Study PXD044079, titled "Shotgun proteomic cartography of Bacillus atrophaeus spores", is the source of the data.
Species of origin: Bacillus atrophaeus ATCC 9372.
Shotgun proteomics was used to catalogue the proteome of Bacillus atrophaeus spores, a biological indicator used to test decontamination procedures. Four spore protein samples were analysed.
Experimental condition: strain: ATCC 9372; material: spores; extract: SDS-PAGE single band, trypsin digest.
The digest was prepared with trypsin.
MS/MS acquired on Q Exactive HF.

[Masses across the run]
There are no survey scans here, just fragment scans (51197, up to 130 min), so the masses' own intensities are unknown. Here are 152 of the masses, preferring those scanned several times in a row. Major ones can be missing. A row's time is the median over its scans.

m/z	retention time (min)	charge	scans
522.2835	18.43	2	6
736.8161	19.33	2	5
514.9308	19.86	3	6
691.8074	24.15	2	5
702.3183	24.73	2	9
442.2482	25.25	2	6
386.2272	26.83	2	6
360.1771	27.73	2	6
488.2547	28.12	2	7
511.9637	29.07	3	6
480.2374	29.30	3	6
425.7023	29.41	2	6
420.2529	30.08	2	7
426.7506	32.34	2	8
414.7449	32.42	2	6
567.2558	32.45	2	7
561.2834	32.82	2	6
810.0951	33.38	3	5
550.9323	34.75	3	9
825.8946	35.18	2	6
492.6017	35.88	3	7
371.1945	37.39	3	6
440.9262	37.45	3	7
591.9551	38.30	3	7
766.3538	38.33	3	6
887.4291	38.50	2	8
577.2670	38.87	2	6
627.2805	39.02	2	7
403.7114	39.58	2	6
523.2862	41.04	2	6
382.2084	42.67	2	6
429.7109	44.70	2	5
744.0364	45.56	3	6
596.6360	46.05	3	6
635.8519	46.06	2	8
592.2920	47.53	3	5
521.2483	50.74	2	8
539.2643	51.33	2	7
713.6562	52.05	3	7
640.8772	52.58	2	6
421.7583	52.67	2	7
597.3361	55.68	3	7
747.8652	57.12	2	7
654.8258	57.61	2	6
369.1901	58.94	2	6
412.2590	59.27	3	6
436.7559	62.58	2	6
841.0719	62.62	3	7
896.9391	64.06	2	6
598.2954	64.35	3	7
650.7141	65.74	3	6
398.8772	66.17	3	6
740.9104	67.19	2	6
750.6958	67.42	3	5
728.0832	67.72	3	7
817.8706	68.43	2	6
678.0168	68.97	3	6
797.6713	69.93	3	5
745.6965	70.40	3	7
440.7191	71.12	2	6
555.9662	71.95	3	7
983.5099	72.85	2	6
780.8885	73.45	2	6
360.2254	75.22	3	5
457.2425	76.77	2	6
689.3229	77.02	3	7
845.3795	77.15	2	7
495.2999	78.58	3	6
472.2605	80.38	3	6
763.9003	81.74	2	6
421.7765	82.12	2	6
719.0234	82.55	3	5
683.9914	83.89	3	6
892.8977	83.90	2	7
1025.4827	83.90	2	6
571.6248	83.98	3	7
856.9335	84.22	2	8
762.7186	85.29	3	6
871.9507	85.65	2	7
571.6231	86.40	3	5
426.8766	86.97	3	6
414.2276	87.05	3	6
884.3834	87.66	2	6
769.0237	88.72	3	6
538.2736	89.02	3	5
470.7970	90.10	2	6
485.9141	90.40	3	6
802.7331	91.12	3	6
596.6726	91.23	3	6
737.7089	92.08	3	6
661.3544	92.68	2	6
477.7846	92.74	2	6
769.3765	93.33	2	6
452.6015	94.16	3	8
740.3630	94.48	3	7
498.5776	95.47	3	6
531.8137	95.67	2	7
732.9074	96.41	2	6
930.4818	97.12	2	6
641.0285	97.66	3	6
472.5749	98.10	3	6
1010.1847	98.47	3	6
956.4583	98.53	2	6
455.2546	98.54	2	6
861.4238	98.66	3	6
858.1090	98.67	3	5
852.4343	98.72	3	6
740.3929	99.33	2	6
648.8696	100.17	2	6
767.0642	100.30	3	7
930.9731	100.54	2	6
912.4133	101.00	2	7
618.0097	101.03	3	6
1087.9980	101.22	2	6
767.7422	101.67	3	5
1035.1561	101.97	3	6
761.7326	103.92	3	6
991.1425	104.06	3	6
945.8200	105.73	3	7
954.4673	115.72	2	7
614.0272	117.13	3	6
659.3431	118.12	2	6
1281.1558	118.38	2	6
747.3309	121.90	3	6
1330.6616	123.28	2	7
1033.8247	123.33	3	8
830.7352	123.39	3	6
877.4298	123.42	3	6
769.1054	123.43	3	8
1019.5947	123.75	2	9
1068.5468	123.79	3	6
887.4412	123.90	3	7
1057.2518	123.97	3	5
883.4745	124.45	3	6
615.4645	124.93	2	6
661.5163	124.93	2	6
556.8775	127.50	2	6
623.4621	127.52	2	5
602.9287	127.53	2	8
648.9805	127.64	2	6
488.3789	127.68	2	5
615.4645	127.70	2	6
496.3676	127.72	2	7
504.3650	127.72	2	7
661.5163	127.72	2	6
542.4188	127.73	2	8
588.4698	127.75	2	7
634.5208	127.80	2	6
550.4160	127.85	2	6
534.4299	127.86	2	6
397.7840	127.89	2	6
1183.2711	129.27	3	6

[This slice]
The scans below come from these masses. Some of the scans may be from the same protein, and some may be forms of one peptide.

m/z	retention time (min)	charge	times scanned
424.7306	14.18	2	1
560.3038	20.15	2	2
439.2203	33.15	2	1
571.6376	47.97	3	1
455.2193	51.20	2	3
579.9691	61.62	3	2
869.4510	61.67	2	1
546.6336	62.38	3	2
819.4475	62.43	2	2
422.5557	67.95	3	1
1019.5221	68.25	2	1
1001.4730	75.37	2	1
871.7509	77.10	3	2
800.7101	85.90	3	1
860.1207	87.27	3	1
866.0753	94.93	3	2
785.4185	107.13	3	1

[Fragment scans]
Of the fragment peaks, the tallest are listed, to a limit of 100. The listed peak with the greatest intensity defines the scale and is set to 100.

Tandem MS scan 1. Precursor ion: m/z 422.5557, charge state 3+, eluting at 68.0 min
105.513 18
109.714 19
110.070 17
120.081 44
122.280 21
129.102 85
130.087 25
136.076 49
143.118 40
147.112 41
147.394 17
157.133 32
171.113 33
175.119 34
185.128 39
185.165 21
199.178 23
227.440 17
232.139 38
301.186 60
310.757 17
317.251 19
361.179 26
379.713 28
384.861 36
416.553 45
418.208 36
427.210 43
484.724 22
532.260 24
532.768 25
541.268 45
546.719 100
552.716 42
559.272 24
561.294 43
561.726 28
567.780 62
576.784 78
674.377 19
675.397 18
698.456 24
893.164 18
Assignment: IALDKLVQDGR plus a calcium ion in place of two protons (+37.947 Da), site not determined, 90%
Protein: Ribonuclease Y (rny, A0ABN3Z8I5)
Labelled peaks:
ion	m/z
y1	175.119
y2	232.139
y7²⁺	427.210
y8²⁺	484.724
y9²⁺	541.268
y9³⁺	361.179
y10²⁺	576.784
y10³⁺	384.861
b2	185.128
y7-H2O²⁺	418.208
y9-H2O²⁺	532.260
y10-H2O²⁺	567.780
a2	157.133
prec-H2O³⁺	416.553

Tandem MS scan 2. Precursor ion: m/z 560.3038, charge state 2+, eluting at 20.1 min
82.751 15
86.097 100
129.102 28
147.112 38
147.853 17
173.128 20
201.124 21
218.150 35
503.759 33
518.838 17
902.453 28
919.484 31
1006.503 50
Assignment: ISSLTRDEAK, 90%
Protein: Ribonuclease Y (rny, A0ABN3Z8I5)
Labelled peaks:
ion	m/z
y1	147.112
y2	218.150
y8	919.484
y9	1006.503
y9²⁺	503.759
b2	201.124
b8	902.453
y1-H2O	129.102
a2	173.128
immonium L/I	86.097

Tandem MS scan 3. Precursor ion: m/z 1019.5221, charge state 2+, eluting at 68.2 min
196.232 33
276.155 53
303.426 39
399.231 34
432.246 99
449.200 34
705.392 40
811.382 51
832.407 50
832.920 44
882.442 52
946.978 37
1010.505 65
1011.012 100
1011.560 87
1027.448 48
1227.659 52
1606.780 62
Assignment: RLEKLEEISESYEGVEK, 90%
Protein: Ribonuclease Y (rny, A0ABN3Z8I5)
Labelled peaks:
ion	m/z
y2	276.155
y4	432.246
y7	811.382
y9	1027.448
b3	399.231
b10	1227.659
b13	1606.780
b14²⁺	832.407
prec-H2O²⁺	1010.505
prec-NH3²⁺	1011.012
YEGV internal	449.200

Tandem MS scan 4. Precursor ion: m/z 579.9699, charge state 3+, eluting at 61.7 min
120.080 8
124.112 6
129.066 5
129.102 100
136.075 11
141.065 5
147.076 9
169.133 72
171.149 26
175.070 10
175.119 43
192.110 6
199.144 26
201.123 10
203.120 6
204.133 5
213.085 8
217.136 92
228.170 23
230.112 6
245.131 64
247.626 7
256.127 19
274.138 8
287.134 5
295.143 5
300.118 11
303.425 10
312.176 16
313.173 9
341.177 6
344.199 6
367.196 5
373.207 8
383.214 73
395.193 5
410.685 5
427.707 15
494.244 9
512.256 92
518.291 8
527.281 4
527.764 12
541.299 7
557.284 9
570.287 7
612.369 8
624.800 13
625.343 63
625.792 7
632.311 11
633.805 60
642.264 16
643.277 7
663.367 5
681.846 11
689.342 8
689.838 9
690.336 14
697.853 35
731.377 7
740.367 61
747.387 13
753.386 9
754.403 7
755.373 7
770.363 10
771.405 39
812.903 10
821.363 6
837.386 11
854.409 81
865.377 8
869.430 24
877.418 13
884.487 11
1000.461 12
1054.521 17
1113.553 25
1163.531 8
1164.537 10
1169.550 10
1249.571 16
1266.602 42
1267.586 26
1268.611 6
Assignment: IMVKPDSINDLEAHR, 99%
Protein: Ribonuclease Y (rny, A0ABN3Z8I5)
Labelled peaks:
ion	m/z
y1	175.119
y2	312.176
y3	383.214
y3²⁺	192.110
y4	512.256
y5	625.343
y5²⁺	313.173
y6	740.367
y7	854.409
y7²⁺	427.707
y9	1054.521
y9²⁺	527.764
y10	1169.550
y11	1266.602
y11²⁺	633.805
y12²⁺	697.853
y13²⁺	747.387
y14²⁺	812.903
b2	245.131
b3	344.199
b7	771.405
b8	884.487
b10	1113.553
b10²⁺	557.284
y4-H2O	494.244
y4-H2O²⁺	247.626
y7-NH3	837.386
y11-NH3	1249.571
y11-H2O²⁺	624.800
y12-NH3²⁺	689.342
a2	217.136
SI internal	201.123
PD internal	213.085
VK internal	228.170
PDS internal	300.118
y12-NH3²⁺ 13C	689.838
y12-NH3²⁺ 13C2	690.336

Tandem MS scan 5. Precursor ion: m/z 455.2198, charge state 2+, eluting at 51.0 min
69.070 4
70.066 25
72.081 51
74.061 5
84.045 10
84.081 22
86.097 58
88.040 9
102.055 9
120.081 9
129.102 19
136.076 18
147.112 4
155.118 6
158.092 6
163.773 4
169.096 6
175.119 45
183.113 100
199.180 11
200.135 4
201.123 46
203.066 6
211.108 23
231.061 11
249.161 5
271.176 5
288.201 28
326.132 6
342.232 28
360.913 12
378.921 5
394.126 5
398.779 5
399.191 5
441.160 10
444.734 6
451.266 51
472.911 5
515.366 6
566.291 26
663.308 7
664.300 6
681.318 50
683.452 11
Assignment: EVDDYIR, 99%
Protein: Ribonuclease Y (rny, A0ABN3Z8I5)
Labelled peaks:
ion	m/z
y1	175.119
y2	288.201
y3	451.266
y4	566.291
y5	681.318
y1-NH3	158.092
y2-NH3	271.176
y5-H2O	663.308
y5-NH3	664.300
b2-H2O	211.108
b3-H2O	326.132
b4-H2O	441.160
a1	102.055
a2	201.123
DD-CO internal	203.066
DD internal	231.061
DDY internal	394.126
immonium V	72.081
immonium E-H2O	84.045
immonium L/I	86.097
immonium D	88.040
immonium Y	136.076

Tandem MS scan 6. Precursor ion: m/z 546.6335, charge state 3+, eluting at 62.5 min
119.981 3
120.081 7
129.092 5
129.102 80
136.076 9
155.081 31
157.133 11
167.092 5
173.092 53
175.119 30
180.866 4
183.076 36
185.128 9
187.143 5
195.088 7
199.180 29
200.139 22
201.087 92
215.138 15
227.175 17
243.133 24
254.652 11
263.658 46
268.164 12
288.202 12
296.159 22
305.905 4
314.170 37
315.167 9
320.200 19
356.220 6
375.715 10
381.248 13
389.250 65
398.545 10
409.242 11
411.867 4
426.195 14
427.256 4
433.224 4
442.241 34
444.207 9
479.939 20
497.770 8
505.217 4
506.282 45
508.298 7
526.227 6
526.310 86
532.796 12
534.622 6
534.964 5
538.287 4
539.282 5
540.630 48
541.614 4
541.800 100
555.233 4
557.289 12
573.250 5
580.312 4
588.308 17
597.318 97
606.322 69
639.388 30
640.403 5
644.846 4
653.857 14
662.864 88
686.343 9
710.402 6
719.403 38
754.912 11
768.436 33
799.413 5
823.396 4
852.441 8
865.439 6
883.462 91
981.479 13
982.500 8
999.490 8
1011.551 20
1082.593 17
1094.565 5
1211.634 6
Assignment: EALLEAKDEIHTLR, 99%
Protein: Ribonuclease Y (rny, A0ABN3Z8I5)
Labelled peaks:
ion	m/z
y1	175.119
y2	288.202
y3	389.250
y4	526.310
y4²⁺	263.658
y5	639.388
y5²⁺	320.200
y6	768.436
y7	883.462
y8	1011.551
y8²⁺	506.282
y9	1082.593
y9²⁺	541.800
y10	1211.634
y10²⁺	606.322
y11²⁺	662.864
y12²⁺	719.403
y12³⁺	479.939
b2	201.087
b3	314.170
b4	427.256
b9	999.490
y4-H2O	508.298
y4-H2O²⁺	254.652
y6-H2O²⁺	375.715
y8-NH3²⁺	497.770
y9-H2O²⁺	532.796
y10-H2O²⁺	597.318
y11-H2O²⁺	653.857
y12-H2O²⁺	710.402
b2-H2O	183.076
b3-H2O	296.159
b4-H2O	409.242
b5-H2O	538.287
b8-H2O	852.441
b9-H2O	981.479
b10-H2O	1094.565
a2	173.092
prec-H2O³⁺	540.630
AL-CO internal	157.133
AL internal	185.128
TL-CO internal	187.143
LL-CO internal	199.180
AK internal	200.139
TL internal	215.138
LL internal	227.175
LE internal	243.133
AKD internal	315.167
LLE internal	356.220
EAKD internal	444.207

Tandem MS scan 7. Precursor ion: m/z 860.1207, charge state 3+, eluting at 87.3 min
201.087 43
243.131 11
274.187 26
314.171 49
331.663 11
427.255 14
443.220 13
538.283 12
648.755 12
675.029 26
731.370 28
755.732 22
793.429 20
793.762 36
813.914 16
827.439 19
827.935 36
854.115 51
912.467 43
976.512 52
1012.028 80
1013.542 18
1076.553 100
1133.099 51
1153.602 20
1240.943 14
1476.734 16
Relative to scan 6, the neutral mass is about 940.46 Da heavier. The peaks in common include that scan's b2, b3 and b4. Shifted by that mass, divided by the ion's charge: that scan's y8²⁺ to 976.512 (y16²⁺ here), y9²⁺ to 1012.028 (y17²⁺ here), y10²⁺ to 1076.553 (y18²⁺ here), y11²⁺ to 1133.099 (y19²⁺ here), y12³⁺ to 793.429 (y20³⁺ here).
Assignment: EALLEAKDEIHTLRIDAEQEVR, 90%
Protein: Ribonuclease Y (rny, A0ABN3Z8I5)
Labelled peaks:
ion	m/z
y2	274.187
y6	731.370
y15²⁺	912.467
y16²⁺	976.512
y17²⁺	1012.028
y18²⁺	1076.553
y19²⁺	1133.099
y19³⁺	755.732
y20³⁺	793.429
b2	201.087
b3	314.171
b4	427.255
b5-H2O	538.283
prec-H2O³⁺	854.115
y20³⁺ 13C	793.762

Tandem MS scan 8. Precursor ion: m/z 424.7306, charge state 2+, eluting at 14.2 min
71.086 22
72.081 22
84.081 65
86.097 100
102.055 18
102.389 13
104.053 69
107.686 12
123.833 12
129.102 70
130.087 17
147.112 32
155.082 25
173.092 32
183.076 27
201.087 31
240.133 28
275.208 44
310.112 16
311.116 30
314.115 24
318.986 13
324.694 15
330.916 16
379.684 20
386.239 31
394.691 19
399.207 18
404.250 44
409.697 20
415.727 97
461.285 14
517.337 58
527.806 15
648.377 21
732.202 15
Assignment: EAMLEKK, 99%
Protein: Ribonuclease Y (rny, A0ABN3Z8I5)
Labelled peaks:
ion	m/z
y1	147.112
y2	275.208
y3	404.250
y4	517.337
y5	648.377
y5²⁺	324.694
b2	201.087
y1-H2O	129.102
y1-NH3	130.087
y3-H2O	386.239
b2-H2O	183.076
b3-H2O	314.115
a1	102.055
a2	173.092
prec-H2O²⁺	415.727
immonium K-NH3	84.081
immonium L/I	86.097
immonium M	104.053

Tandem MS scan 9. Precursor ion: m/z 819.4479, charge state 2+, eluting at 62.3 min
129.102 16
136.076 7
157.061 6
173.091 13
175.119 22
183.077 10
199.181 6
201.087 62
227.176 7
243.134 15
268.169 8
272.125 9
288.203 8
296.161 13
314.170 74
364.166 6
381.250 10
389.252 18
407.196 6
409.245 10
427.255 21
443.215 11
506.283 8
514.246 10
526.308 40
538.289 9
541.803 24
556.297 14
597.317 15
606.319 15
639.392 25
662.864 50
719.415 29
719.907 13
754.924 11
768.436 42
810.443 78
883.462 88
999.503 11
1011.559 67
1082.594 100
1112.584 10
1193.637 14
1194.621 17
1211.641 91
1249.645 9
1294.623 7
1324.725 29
The same neutral mass as scan 6, at another charge and at about the same time. The peaks in common include that scan's y7, y8, y8²⁺, y9, y9²⁺, y10, y10²⁺ and y11²⁺.
Assignment: EALLEAKDEIHTLR, 99%
Protein: Ribonuclease Y (rny, A0ABN3Z8I5)
Labelled peaks:
ion	m/z
y1	175.119
y2	288.203
y3	389.252
y4	526.308
y5	639.392
y6	768.436
y7	883.462
y8	1011.559
y8²⁺	506.283
y9	1082.594
y9²⁺	541.803
y10	1211.641
y10²⁺	606.319
y11	1324.725
y11²⁺	662.864
y13²⁺	754.924
b2	201.087
b3	314.170
b4	427.255
b5	556.297
b9	999.503
b10	1112.584
b11	1249.645
y10-H2O	1193.637
y10-NH3	1194.621
y10-H2O²⁺	597.317
b2-H2O	183.077
b3-H2O	296.161
b4-H2O	409.245
b5-H2O	538.289
a2	173.091
prec-H2O²⁺	810.443
LL-CO internal	199.181
LL internal	227.176
LE internal	243.134

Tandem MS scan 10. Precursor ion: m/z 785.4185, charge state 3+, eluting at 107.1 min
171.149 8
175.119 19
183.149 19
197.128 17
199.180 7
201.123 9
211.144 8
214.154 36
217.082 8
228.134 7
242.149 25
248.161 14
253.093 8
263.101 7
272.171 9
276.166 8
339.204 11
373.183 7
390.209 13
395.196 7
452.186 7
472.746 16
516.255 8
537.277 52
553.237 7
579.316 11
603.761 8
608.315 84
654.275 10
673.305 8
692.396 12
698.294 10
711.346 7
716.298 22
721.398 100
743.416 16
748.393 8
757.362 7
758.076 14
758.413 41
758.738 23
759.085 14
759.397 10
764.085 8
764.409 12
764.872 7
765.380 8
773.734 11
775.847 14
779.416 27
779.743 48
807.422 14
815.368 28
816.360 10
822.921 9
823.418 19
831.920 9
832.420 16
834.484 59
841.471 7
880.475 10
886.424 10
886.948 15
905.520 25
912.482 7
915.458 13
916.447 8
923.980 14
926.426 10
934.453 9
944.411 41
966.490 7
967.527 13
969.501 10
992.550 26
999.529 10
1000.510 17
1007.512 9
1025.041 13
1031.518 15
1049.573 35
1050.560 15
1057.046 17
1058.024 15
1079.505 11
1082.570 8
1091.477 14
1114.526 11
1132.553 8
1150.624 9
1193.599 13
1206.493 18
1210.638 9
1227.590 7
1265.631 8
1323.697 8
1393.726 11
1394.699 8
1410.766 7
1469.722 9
Assignment: QIILDRVENELSHDIAIM[Oxidation]TK, 99%
Protein: Ribonuclease Y (rny, A0ABN3Z8I5)
Labelled peaks:
ion	m/z
y2	248.161
y3	395.196
y5	579.316
y6	692.396
y7	807.422
y8²⁺	472.746
y9	1031.518
y9²⁺	516.255
y17²⁺	1000.510
y18²⁺	1057.046
b2	242.149
b10	1210.638
b12	1410.766
b14²⁺	831.920
b16²⁺	923.980
b10-NH3	1193.599
b12-NH3	1393.726
b14-H2O²⁺	822.921
b14-NH3²⁺	823.418
b16-NH3²⁺	915.458
a2	214.154
prec-CH4SO³⁺	764.085
prec-H2O³⁺	779.416
prec-NH3³⁺	779.743
b14²⁺ 13C	832.420

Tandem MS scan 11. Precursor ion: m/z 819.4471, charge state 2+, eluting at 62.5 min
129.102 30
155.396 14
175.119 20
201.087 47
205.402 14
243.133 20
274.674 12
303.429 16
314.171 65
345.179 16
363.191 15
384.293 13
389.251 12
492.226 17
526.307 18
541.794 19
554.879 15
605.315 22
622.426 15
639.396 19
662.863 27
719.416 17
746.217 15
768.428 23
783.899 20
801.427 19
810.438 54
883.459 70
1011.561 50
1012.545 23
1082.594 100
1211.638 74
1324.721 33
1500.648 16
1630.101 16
Same neutral mass as scan 6, at another charge and at about the same time. Shared peaks include scan 6's y6, y7, y8, y9, y9²⁺, y10, y11²⁺ and y12²⁺.
Assignment: EALLEAKDEIHTLR, 99%
Protein: Ribonuclease Y (rny, A0ABN3Z8I5)
Labelled peaks:
ion	m/z
y1	175.119
y3	389.251
y4	526.307
y5	639.396
y6	768.428
y7	883.459
y8	1011.561
y9	1082.594
y9²⁺	541.794
y10	1211.638
y11	1324.721
y11²⁺	662.863
y12²⁺	719.416
b2	201.087
b3	314.171
prec-H2O²⁺	810.438
LE internal	243.133

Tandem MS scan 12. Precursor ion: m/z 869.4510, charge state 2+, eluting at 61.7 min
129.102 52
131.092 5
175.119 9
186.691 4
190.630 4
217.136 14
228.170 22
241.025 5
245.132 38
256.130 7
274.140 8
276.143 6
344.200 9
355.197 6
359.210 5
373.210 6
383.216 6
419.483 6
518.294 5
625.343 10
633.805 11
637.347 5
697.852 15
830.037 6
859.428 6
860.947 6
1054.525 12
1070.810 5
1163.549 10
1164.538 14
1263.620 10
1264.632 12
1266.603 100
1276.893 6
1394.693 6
Same neutral mass as scan 4, in a different charge state and at about the same time. Shared peaks include that scan's b3, y1, y3, y5, y9, y11, y11²⁺ and y12²⁺.
Assignment: IMVKPDSINDLEAHR, 99%
Protein: Ribonuclease Y (rny, A0ABN3Z8I5)
Labelled peaks:
ion	m/z
y1	175.119
y3	383.216
y5	625.343
y9	1054.525
y11	1266.603
y11²⁺	633.805
y12	1394.693
y12²⁺	697.852
b2	245.132
b3	344.200
a2	217.136
prec-NH3²⁺	860.947
VK internal	228.170
MVK internal	359.210

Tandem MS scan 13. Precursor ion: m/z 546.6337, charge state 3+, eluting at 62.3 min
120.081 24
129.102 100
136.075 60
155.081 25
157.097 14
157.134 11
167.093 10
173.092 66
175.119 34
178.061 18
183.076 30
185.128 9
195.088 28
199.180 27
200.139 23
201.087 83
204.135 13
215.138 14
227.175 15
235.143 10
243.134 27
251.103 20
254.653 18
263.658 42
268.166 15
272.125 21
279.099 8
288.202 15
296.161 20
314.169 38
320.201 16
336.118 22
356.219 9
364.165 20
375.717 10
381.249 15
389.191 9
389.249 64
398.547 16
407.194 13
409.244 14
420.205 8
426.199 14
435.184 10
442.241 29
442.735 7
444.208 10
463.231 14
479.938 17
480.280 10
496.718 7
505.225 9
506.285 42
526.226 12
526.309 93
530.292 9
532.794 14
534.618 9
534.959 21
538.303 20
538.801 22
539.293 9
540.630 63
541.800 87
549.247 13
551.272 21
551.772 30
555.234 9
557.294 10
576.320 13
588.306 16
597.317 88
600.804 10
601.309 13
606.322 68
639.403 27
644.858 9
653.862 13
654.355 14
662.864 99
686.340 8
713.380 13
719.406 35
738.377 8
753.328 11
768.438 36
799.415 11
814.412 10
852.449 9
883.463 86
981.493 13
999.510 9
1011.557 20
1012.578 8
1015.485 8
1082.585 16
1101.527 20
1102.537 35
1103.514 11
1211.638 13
The same neutral mass as scan 11, in a different charge state and at about the same time. Shared peaks include scan 11's y6, y7, y8, y9, y9²⁺, y10, y11²⁺ and y12²⁺.
Assignment: EALLEAKDEIHTLR, 99%
Protein: Ribonuclease Y (rny, A0ABN3Z8I5)
Labelled peaks:
ion	m/z
y1	175.119
y2	288.202
y3	389.249
y4	526.309
y4²⁺	263.658
y5²⁺	320.201
y6	768.438
y7	883.463
y8	1011.557
y8²⁺	506.285
y9	1082.585
y9²⁺	541.800
y10	1211.638
y10²⁺	606.322
y11²⁺	662.864
y12²⁺	719.406
y12³⁺	479.938
b2	201.087
b3	314.169
y4-H2O²⁺	254.653
y6-H2O²⁺	375.717
y9-H2O²⁺	532.794
y10-H2O²⁺	597.317
y11-H2O²⁺	653.862
y11-NH3²⁺	654.355
b2-H2O	183.076
b3-H2O	296.161
b4-H2O	409.244
b8-H2O	852.449
b9-H2O	981.493
a2	173.092
prec-H2O³⁺	540.630
AL-CO internal	157.134
AL internal	185.128
LL-CO internal	199.180
AK internal	200.139
TL internal	215.138
LL internal	227.175
LE internal	243.134
LLE internal	356.219
EAKD internal	444.208
Apparently also in the isolation window: VGDYVSAETHIVC[Carbamidomethyl]GK (3+, m/z 545.60): b2 157.097, y2 204.135, b3 272.125, y3 364.165, b4 435.184, y4 463.231, y5 576.320, y6 713.380

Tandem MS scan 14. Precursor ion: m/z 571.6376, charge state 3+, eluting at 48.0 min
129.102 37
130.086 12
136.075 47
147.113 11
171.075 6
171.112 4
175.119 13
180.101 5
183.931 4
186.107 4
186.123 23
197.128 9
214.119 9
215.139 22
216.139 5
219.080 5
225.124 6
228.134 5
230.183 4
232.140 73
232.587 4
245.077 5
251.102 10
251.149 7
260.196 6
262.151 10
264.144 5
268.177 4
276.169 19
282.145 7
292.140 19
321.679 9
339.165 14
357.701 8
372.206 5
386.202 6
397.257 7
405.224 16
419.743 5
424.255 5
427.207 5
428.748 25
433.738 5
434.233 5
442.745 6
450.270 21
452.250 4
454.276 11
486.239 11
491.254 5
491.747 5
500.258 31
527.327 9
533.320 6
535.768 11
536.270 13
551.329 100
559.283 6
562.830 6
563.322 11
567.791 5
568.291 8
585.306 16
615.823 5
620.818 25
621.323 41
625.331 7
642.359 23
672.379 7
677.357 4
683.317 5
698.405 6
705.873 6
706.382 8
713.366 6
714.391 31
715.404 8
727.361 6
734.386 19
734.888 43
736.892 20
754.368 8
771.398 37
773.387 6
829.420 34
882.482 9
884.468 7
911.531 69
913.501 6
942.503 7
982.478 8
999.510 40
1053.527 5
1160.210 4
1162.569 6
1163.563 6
Assignment: KRIEDELDYPGHIK, 99%
Protein: Ribonuclease Y (rny, A0ABN3Z8I5)
Labelled peaks:
ion	m/z
y1	147.113
y2	260.196
y3	397.257
y4	454.276
y5	551.329
y5²⁺	276.169
y6	714.391
y6²⁺	357.701
y7	829.420
y8	942.503
y9²⁺	536.270
b4	527.327
b5	642.359
b5²⁺	321.679
b6	771.398
b6²⁺	386.202
b7²⁺	442.745
b8	999.510
b8²⁺	500.258
b9	1162.569
b12²⁺	727.361
y1-H2O	129.102
y1-NH3	130.086
y9-H2O	1053.527
b2-NH3	268.177
b5-NH3	625.331
b6-NH3	754.368
b7-H2O²⁺	433.738
b7-NH3²⁺	434.233
b8-NH3	982.478
b8-H2O²⁺	491.254
b8-NH3²⁺	491.747
ED internal	245.077
HI internal	251.149
PGH internal	292.140
PGHI internal	405.224
immonium Y	136.075
b9 13C	1163.563

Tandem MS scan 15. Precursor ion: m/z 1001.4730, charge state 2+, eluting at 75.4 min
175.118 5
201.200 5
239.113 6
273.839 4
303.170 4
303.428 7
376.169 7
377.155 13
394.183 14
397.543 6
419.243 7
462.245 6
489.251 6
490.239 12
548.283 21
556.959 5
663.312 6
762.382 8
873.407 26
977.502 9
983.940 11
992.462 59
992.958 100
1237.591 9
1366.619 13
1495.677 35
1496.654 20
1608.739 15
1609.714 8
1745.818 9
Assignment: QQHIEEMESKVDEMIR, 99%
Protein: Ribonuclease Y (rny, A0ABN3Z8I5)
Labelled peaks:
ion	m/z
y1	175.118
y3	419.243
y4	548.283
y5	663.312
y6	762.382
y8	977.502
y8²⁺	489.251
y10	1237.591
y11	1366.619
y12	1495.677
y13	1608.739
y14	1745.818
y14²⁺	873.407
b3	394.183
b2-H2O	239.113
b3-H2O	376.169
b3-NH3	377.155
b4-NH3	490.239
prec-H2O²⁺	992.462
prec-NH3²⁺	992.958

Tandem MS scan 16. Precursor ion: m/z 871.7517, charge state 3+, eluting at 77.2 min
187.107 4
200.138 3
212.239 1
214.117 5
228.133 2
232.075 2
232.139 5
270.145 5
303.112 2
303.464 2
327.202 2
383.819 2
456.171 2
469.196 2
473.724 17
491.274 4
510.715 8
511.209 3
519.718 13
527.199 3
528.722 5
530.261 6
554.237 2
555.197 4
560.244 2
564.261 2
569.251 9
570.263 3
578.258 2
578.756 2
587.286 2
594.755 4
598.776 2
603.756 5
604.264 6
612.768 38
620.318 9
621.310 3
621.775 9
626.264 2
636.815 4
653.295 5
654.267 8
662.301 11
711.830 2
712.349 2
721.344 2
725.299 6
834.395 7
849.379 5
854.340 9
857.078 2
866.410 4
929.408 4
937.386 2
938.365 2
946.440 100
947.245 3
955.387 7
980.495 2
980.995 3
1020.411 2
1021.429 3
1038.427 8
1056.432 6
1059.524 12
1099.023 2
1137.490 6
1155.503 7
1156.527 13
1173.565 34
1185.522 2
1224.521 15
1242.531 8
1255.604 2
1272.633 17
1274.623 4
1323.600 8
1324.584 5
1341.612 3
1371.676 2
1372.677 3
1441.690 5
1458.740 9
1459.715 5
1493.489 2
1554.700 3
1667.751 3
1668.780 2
Assignment: C[Carbamidomethyl]AADHVAETTVSVVNLPNDEMKGR, 99%
Protein: Ribonuclease Y (rny, A0ABN3Z8I5)
Labelled peaks:
ion	m/z
y2	232.139
y4	491.274
y5	620.318
y7	849.379
y8	946.440
y8²⁺	473.724
y9	1059.524
y9²⁺	530.261
y10	1173.565
y10²⁺	587.286
y11	1272.633
y11²⁺	636.815
y13	1458.740
y18²⁺	980.495
b2	232.075
b3	303.112
b5	555.197
b6	654.267
b7	725.299
b8	854.340
b9	955.387
b10	1056.432
b10²⁺	528.722
b11	1155.503
b11²⁺	578.258
b12	1242.531
b12²⁺	621.775
b13	1341.612
b15	1554.700
b16²⁺	834.395
y8-NH3	929.408
y10-NH3	1156.527
y11-NH3	1255.604
y13-NH3	1441.690
b9-H2O	937.386
b9-H2O²⁺	469.196
b10-H2O	1038.427
b10-H2O²⁺	519.718
b11-H2O	1137.490
b11-H2O²⁺	569.251
b12-H2O	1224.521
b12-H2O²⁺	612.768
b13-H2O	1323.600
b13-H2O²⁺	662.301
b14-H2O²⁺	711.830
a5	527.199
VS internal	187.107
NL-CO internal	200.138
VN internal	214.117
NL internal	228.133
VNL internal	327.202
PNDE internal	456.171
b11²⁺ 13C	578.756
y18²⁺ 13C	980.995

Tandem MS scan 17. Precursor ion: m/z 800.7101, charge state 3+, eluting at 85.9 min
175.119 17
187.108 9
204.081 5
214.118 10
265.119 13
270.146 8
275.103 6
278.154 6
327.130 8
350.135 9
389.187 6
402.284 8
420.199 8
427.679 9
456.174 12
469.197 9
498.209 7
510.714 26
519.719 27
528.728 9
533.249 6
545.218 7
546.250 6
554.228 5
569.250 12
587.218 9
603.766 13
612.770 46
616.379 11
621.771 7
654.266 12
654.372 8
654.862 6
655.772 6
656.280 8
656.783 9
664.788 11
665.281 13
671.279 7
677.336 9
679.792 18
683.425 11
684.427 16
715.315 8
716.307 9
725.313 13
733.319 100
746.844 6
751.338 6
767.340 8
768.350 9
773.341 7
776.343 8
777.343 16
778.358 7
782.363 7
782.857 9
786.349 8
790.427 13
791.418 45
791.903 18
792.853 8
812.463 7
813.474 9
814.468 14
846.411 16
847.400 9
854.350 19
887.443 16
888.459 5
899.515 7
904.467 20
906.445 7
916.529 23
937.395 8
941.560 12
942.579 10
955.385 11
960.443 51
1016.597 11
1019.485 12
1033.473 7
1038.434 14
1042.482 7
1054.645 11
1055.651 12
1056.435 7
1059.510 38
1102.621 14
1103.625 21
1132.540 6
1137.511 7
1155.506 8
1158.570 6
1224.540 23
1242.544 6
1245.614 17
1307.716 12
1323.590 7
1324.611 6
Against scan 16, the neutral mass is about 213.12 Da lighter. The peaks in common include scan 16's b7, b8, b9, b10, b10²⁺, b11, b12 and b12²⁺. Shifted by that mass: scan 16's y4 to 278.154 (y2 here), y8 to 733.319 (y6 here), y9 to 846.411 (y7 here), y10 to 960.443 (y8 here), y11 to 1059.510 (y9 here).
Assignment: C[Carbamidomethyl]AADHVAETTVSVVNLPNDEMK, 99%
Protein: Ribonuclease Y (rny, A0ABN3Z8I5)
Labelled peaks:
ion	m/z
y2	278.154
y6	733.319
y7	846.411
y8	960.443
y9	1059.510
y10	1158.570
y11	1245.614
b6	654.266
b7	725.313
b8	854.350
b8²⁺	427.679
b9	955.385
b10	1056.435
b10²⁺	528.728
b11	1155.506
b12	1242.544
b12²⁺	621.771
y3-H2O	389.187
y6-H2O	715.315
y9-NH3	1042.482
b9-H2O	937.395
b9-H2O²⁺	469.197
b10-H2O	1038.434
b10-H2O²⁺	519.719
b11-H2O	1137.511
b11-H2O²⁺	569.250
b12-H2O	1224.540
b12-H2O²⁺	612.770
b13-H2O	1323.590
a2	204.081
VS internal	187.108
VN internal	214.118
PND internal	327.130
PNDE internal	456.174
Apparently also in the isolation window: EYGFSVSNVVDRVK (2+, m/z 799.91): b3 350.135, y3 402.284, y5 616.379, y10 1102.621

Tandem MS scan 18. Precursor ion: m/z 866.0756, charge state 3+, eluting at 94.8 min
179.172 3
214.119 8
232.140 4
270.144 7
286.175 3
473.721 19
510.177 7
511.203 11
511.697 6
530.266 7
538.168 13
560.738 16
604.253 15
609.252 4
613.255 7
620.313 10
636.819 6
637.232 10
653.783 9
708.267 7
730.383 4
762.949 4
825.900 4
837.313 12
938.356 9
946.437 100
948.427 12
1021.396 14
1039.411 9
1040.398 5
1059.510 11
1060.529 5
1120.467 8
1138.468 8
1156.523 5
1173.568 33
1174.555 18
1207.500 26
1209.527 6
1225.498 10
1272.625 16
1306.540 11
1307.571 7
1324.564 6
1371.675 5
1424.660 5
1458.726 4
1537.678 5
Against scan 16, the neutral mass is about 17.03 Da lighter. Recurring here: that scan's y8, y8²⁺, y9, y9²⁺, y10, y11, y11²⁺ and y13. Moved by the same mass: scan 16's b5 to 538.168, b6 to 637.232, b7 to 708.267, b8 to 837.313, b9 to 938.356.
Assignment: C[Pyro-carbamidomethyl]AADHVAETTVSVVNLPNDEMKGR, 70%; alternatively something unlisted, 30%
Protein: Ribonuclease Y (rny, A0ABN3Z8I5), if the peptide is right
Labelled peaks:
ion	m/z
y2	232.140
y5	620.313
y8	946.437
y8²⁺	473.721
y9	1059.510
y9²⁺	530.266
y10	1173.568
y11	1272.625
y11²⁺	636.819
y12	1371.675
y13	1458.726
b5	538.168
b6	637.232
b7	708.267
b8	837.313
b9	938.356
b10	1039.411
b11	1138.468
b12	1225.498
b12²⁺	613.255
b13	1324.564
b15	1537.678
b16²⁺	825.900
y10-NH3	1156.523
b10-H2O	1021.396
b10-H2O²⁺	511.203
b11-H2O	1120.467
b11-H2O²⁺	560.738
b12-H2O	1207.500
b12-H2O²⁺	604.253
b13-H2O	1306.540
b13-H2O²⁺	653.783
VN internal	214.119
VSV internal	286.175

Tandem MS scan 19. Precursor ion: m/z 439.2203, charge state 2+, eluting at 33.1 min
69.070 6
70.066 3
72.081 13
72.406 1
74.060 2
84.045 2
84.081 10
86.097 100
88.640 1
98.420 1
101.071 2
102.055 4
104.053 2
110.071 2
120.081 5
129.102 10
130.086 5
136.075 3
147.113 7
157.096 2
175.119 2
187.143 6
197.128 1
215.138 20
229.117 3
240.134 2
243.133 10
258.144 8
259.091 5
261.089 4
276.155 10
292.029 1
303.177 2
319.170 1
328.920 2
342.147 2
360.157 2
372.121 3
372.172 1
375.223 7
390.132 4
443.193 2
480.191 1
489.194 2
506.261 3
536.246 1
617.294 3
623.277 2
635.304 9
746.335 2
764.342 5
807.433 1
Assignment: IEEMVEK, 99%
Protein: Ribonuclease Y (rny, A0ABN3Z8I5)
Labelled peaks:
ion	m/z
y1	147.113
y2	276.155
y3	375.223
y4	506.261
y5	635.304
y6	764.342
b2	243.133
b3	372.172
y1-H2O	129.102
y1-NH3	130.086
y2-H2O	258.144
y5-H2O	617.294
y6-H2O	746.335
a2	215.138
VE internal	229.117
EE internal	259.091
EM internal	261.089
EMV-H2O internal	342.147
EMV internal	360.157
EEM-H2O internal	372.121
EEM internal	390.132
immonium V	72.081
immonium E-H2O	84.045
immonium K-NH3	84.081
immonium L/I	86.097
immonium E	102.055
immonium M	104.053

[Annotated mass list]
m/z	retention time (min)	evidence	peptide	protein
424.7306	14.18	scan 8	EAMLEKK	rny
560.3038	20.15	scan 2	ISSLTRDEAK	rny
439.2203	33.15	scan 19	IEEMVEK	rny
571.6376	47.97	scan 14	KRIEDELDYPGHIK	rny
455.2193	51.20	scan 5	EVDDYIR	rny
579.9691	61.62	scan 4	IMVKPDSINDLEAHR	rny
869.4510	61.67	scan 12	IMVKPDSINDLEAHR	rny
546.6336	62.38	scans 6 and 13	EALLEAKDEIHTLR	rny
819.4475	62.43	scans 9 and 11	EALLEAKDEIHTLR	rny
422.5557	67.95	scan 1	IALDKLVQDGR plus a calcium ion in place of two protons (+37.947 Da), site not determined	rny
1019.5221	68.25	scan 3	RLEKLEEISESYEGVEK	rny
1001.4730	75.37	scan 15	QQHIEEMESKVDEMIR	rny
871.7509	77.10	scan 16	C[Carbamidomethyl]AADHVAETTVSVVNLPNDEMKGR	rny
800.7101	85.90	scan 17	C[Carbamidomethyl]AADHVAETTVSVVNLPNDEMK	rny
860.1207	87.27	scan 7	EALLEAKDEIHTLRIDAEQEVR	rny
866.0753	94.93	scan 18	C[Pyro-carbamidomethyl]AADHVAETTVSVVNLPNDEMKGR (uncertain)	rny, if the peptide is right
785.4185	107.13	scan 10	QIILDRVENELSHDIAIM[Oxidation]TK	rny

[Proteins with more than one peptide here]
- Scans 1, 2, 3, 4, 5, 6, 7, 8, 9, 10, 11, 12, 13, 14, 15, 16, 17 and 19: 14 peptides of Ribonuclease Y (rny, A0ABN3Z8I5). These scans cover residues 57-78, 109-115, 123-138, 147-176, 201-224, 268-278, 284-290, 294-300, 444-460, 472-486 and 493-506 of its 520 residues. Scan 18 may belong here too.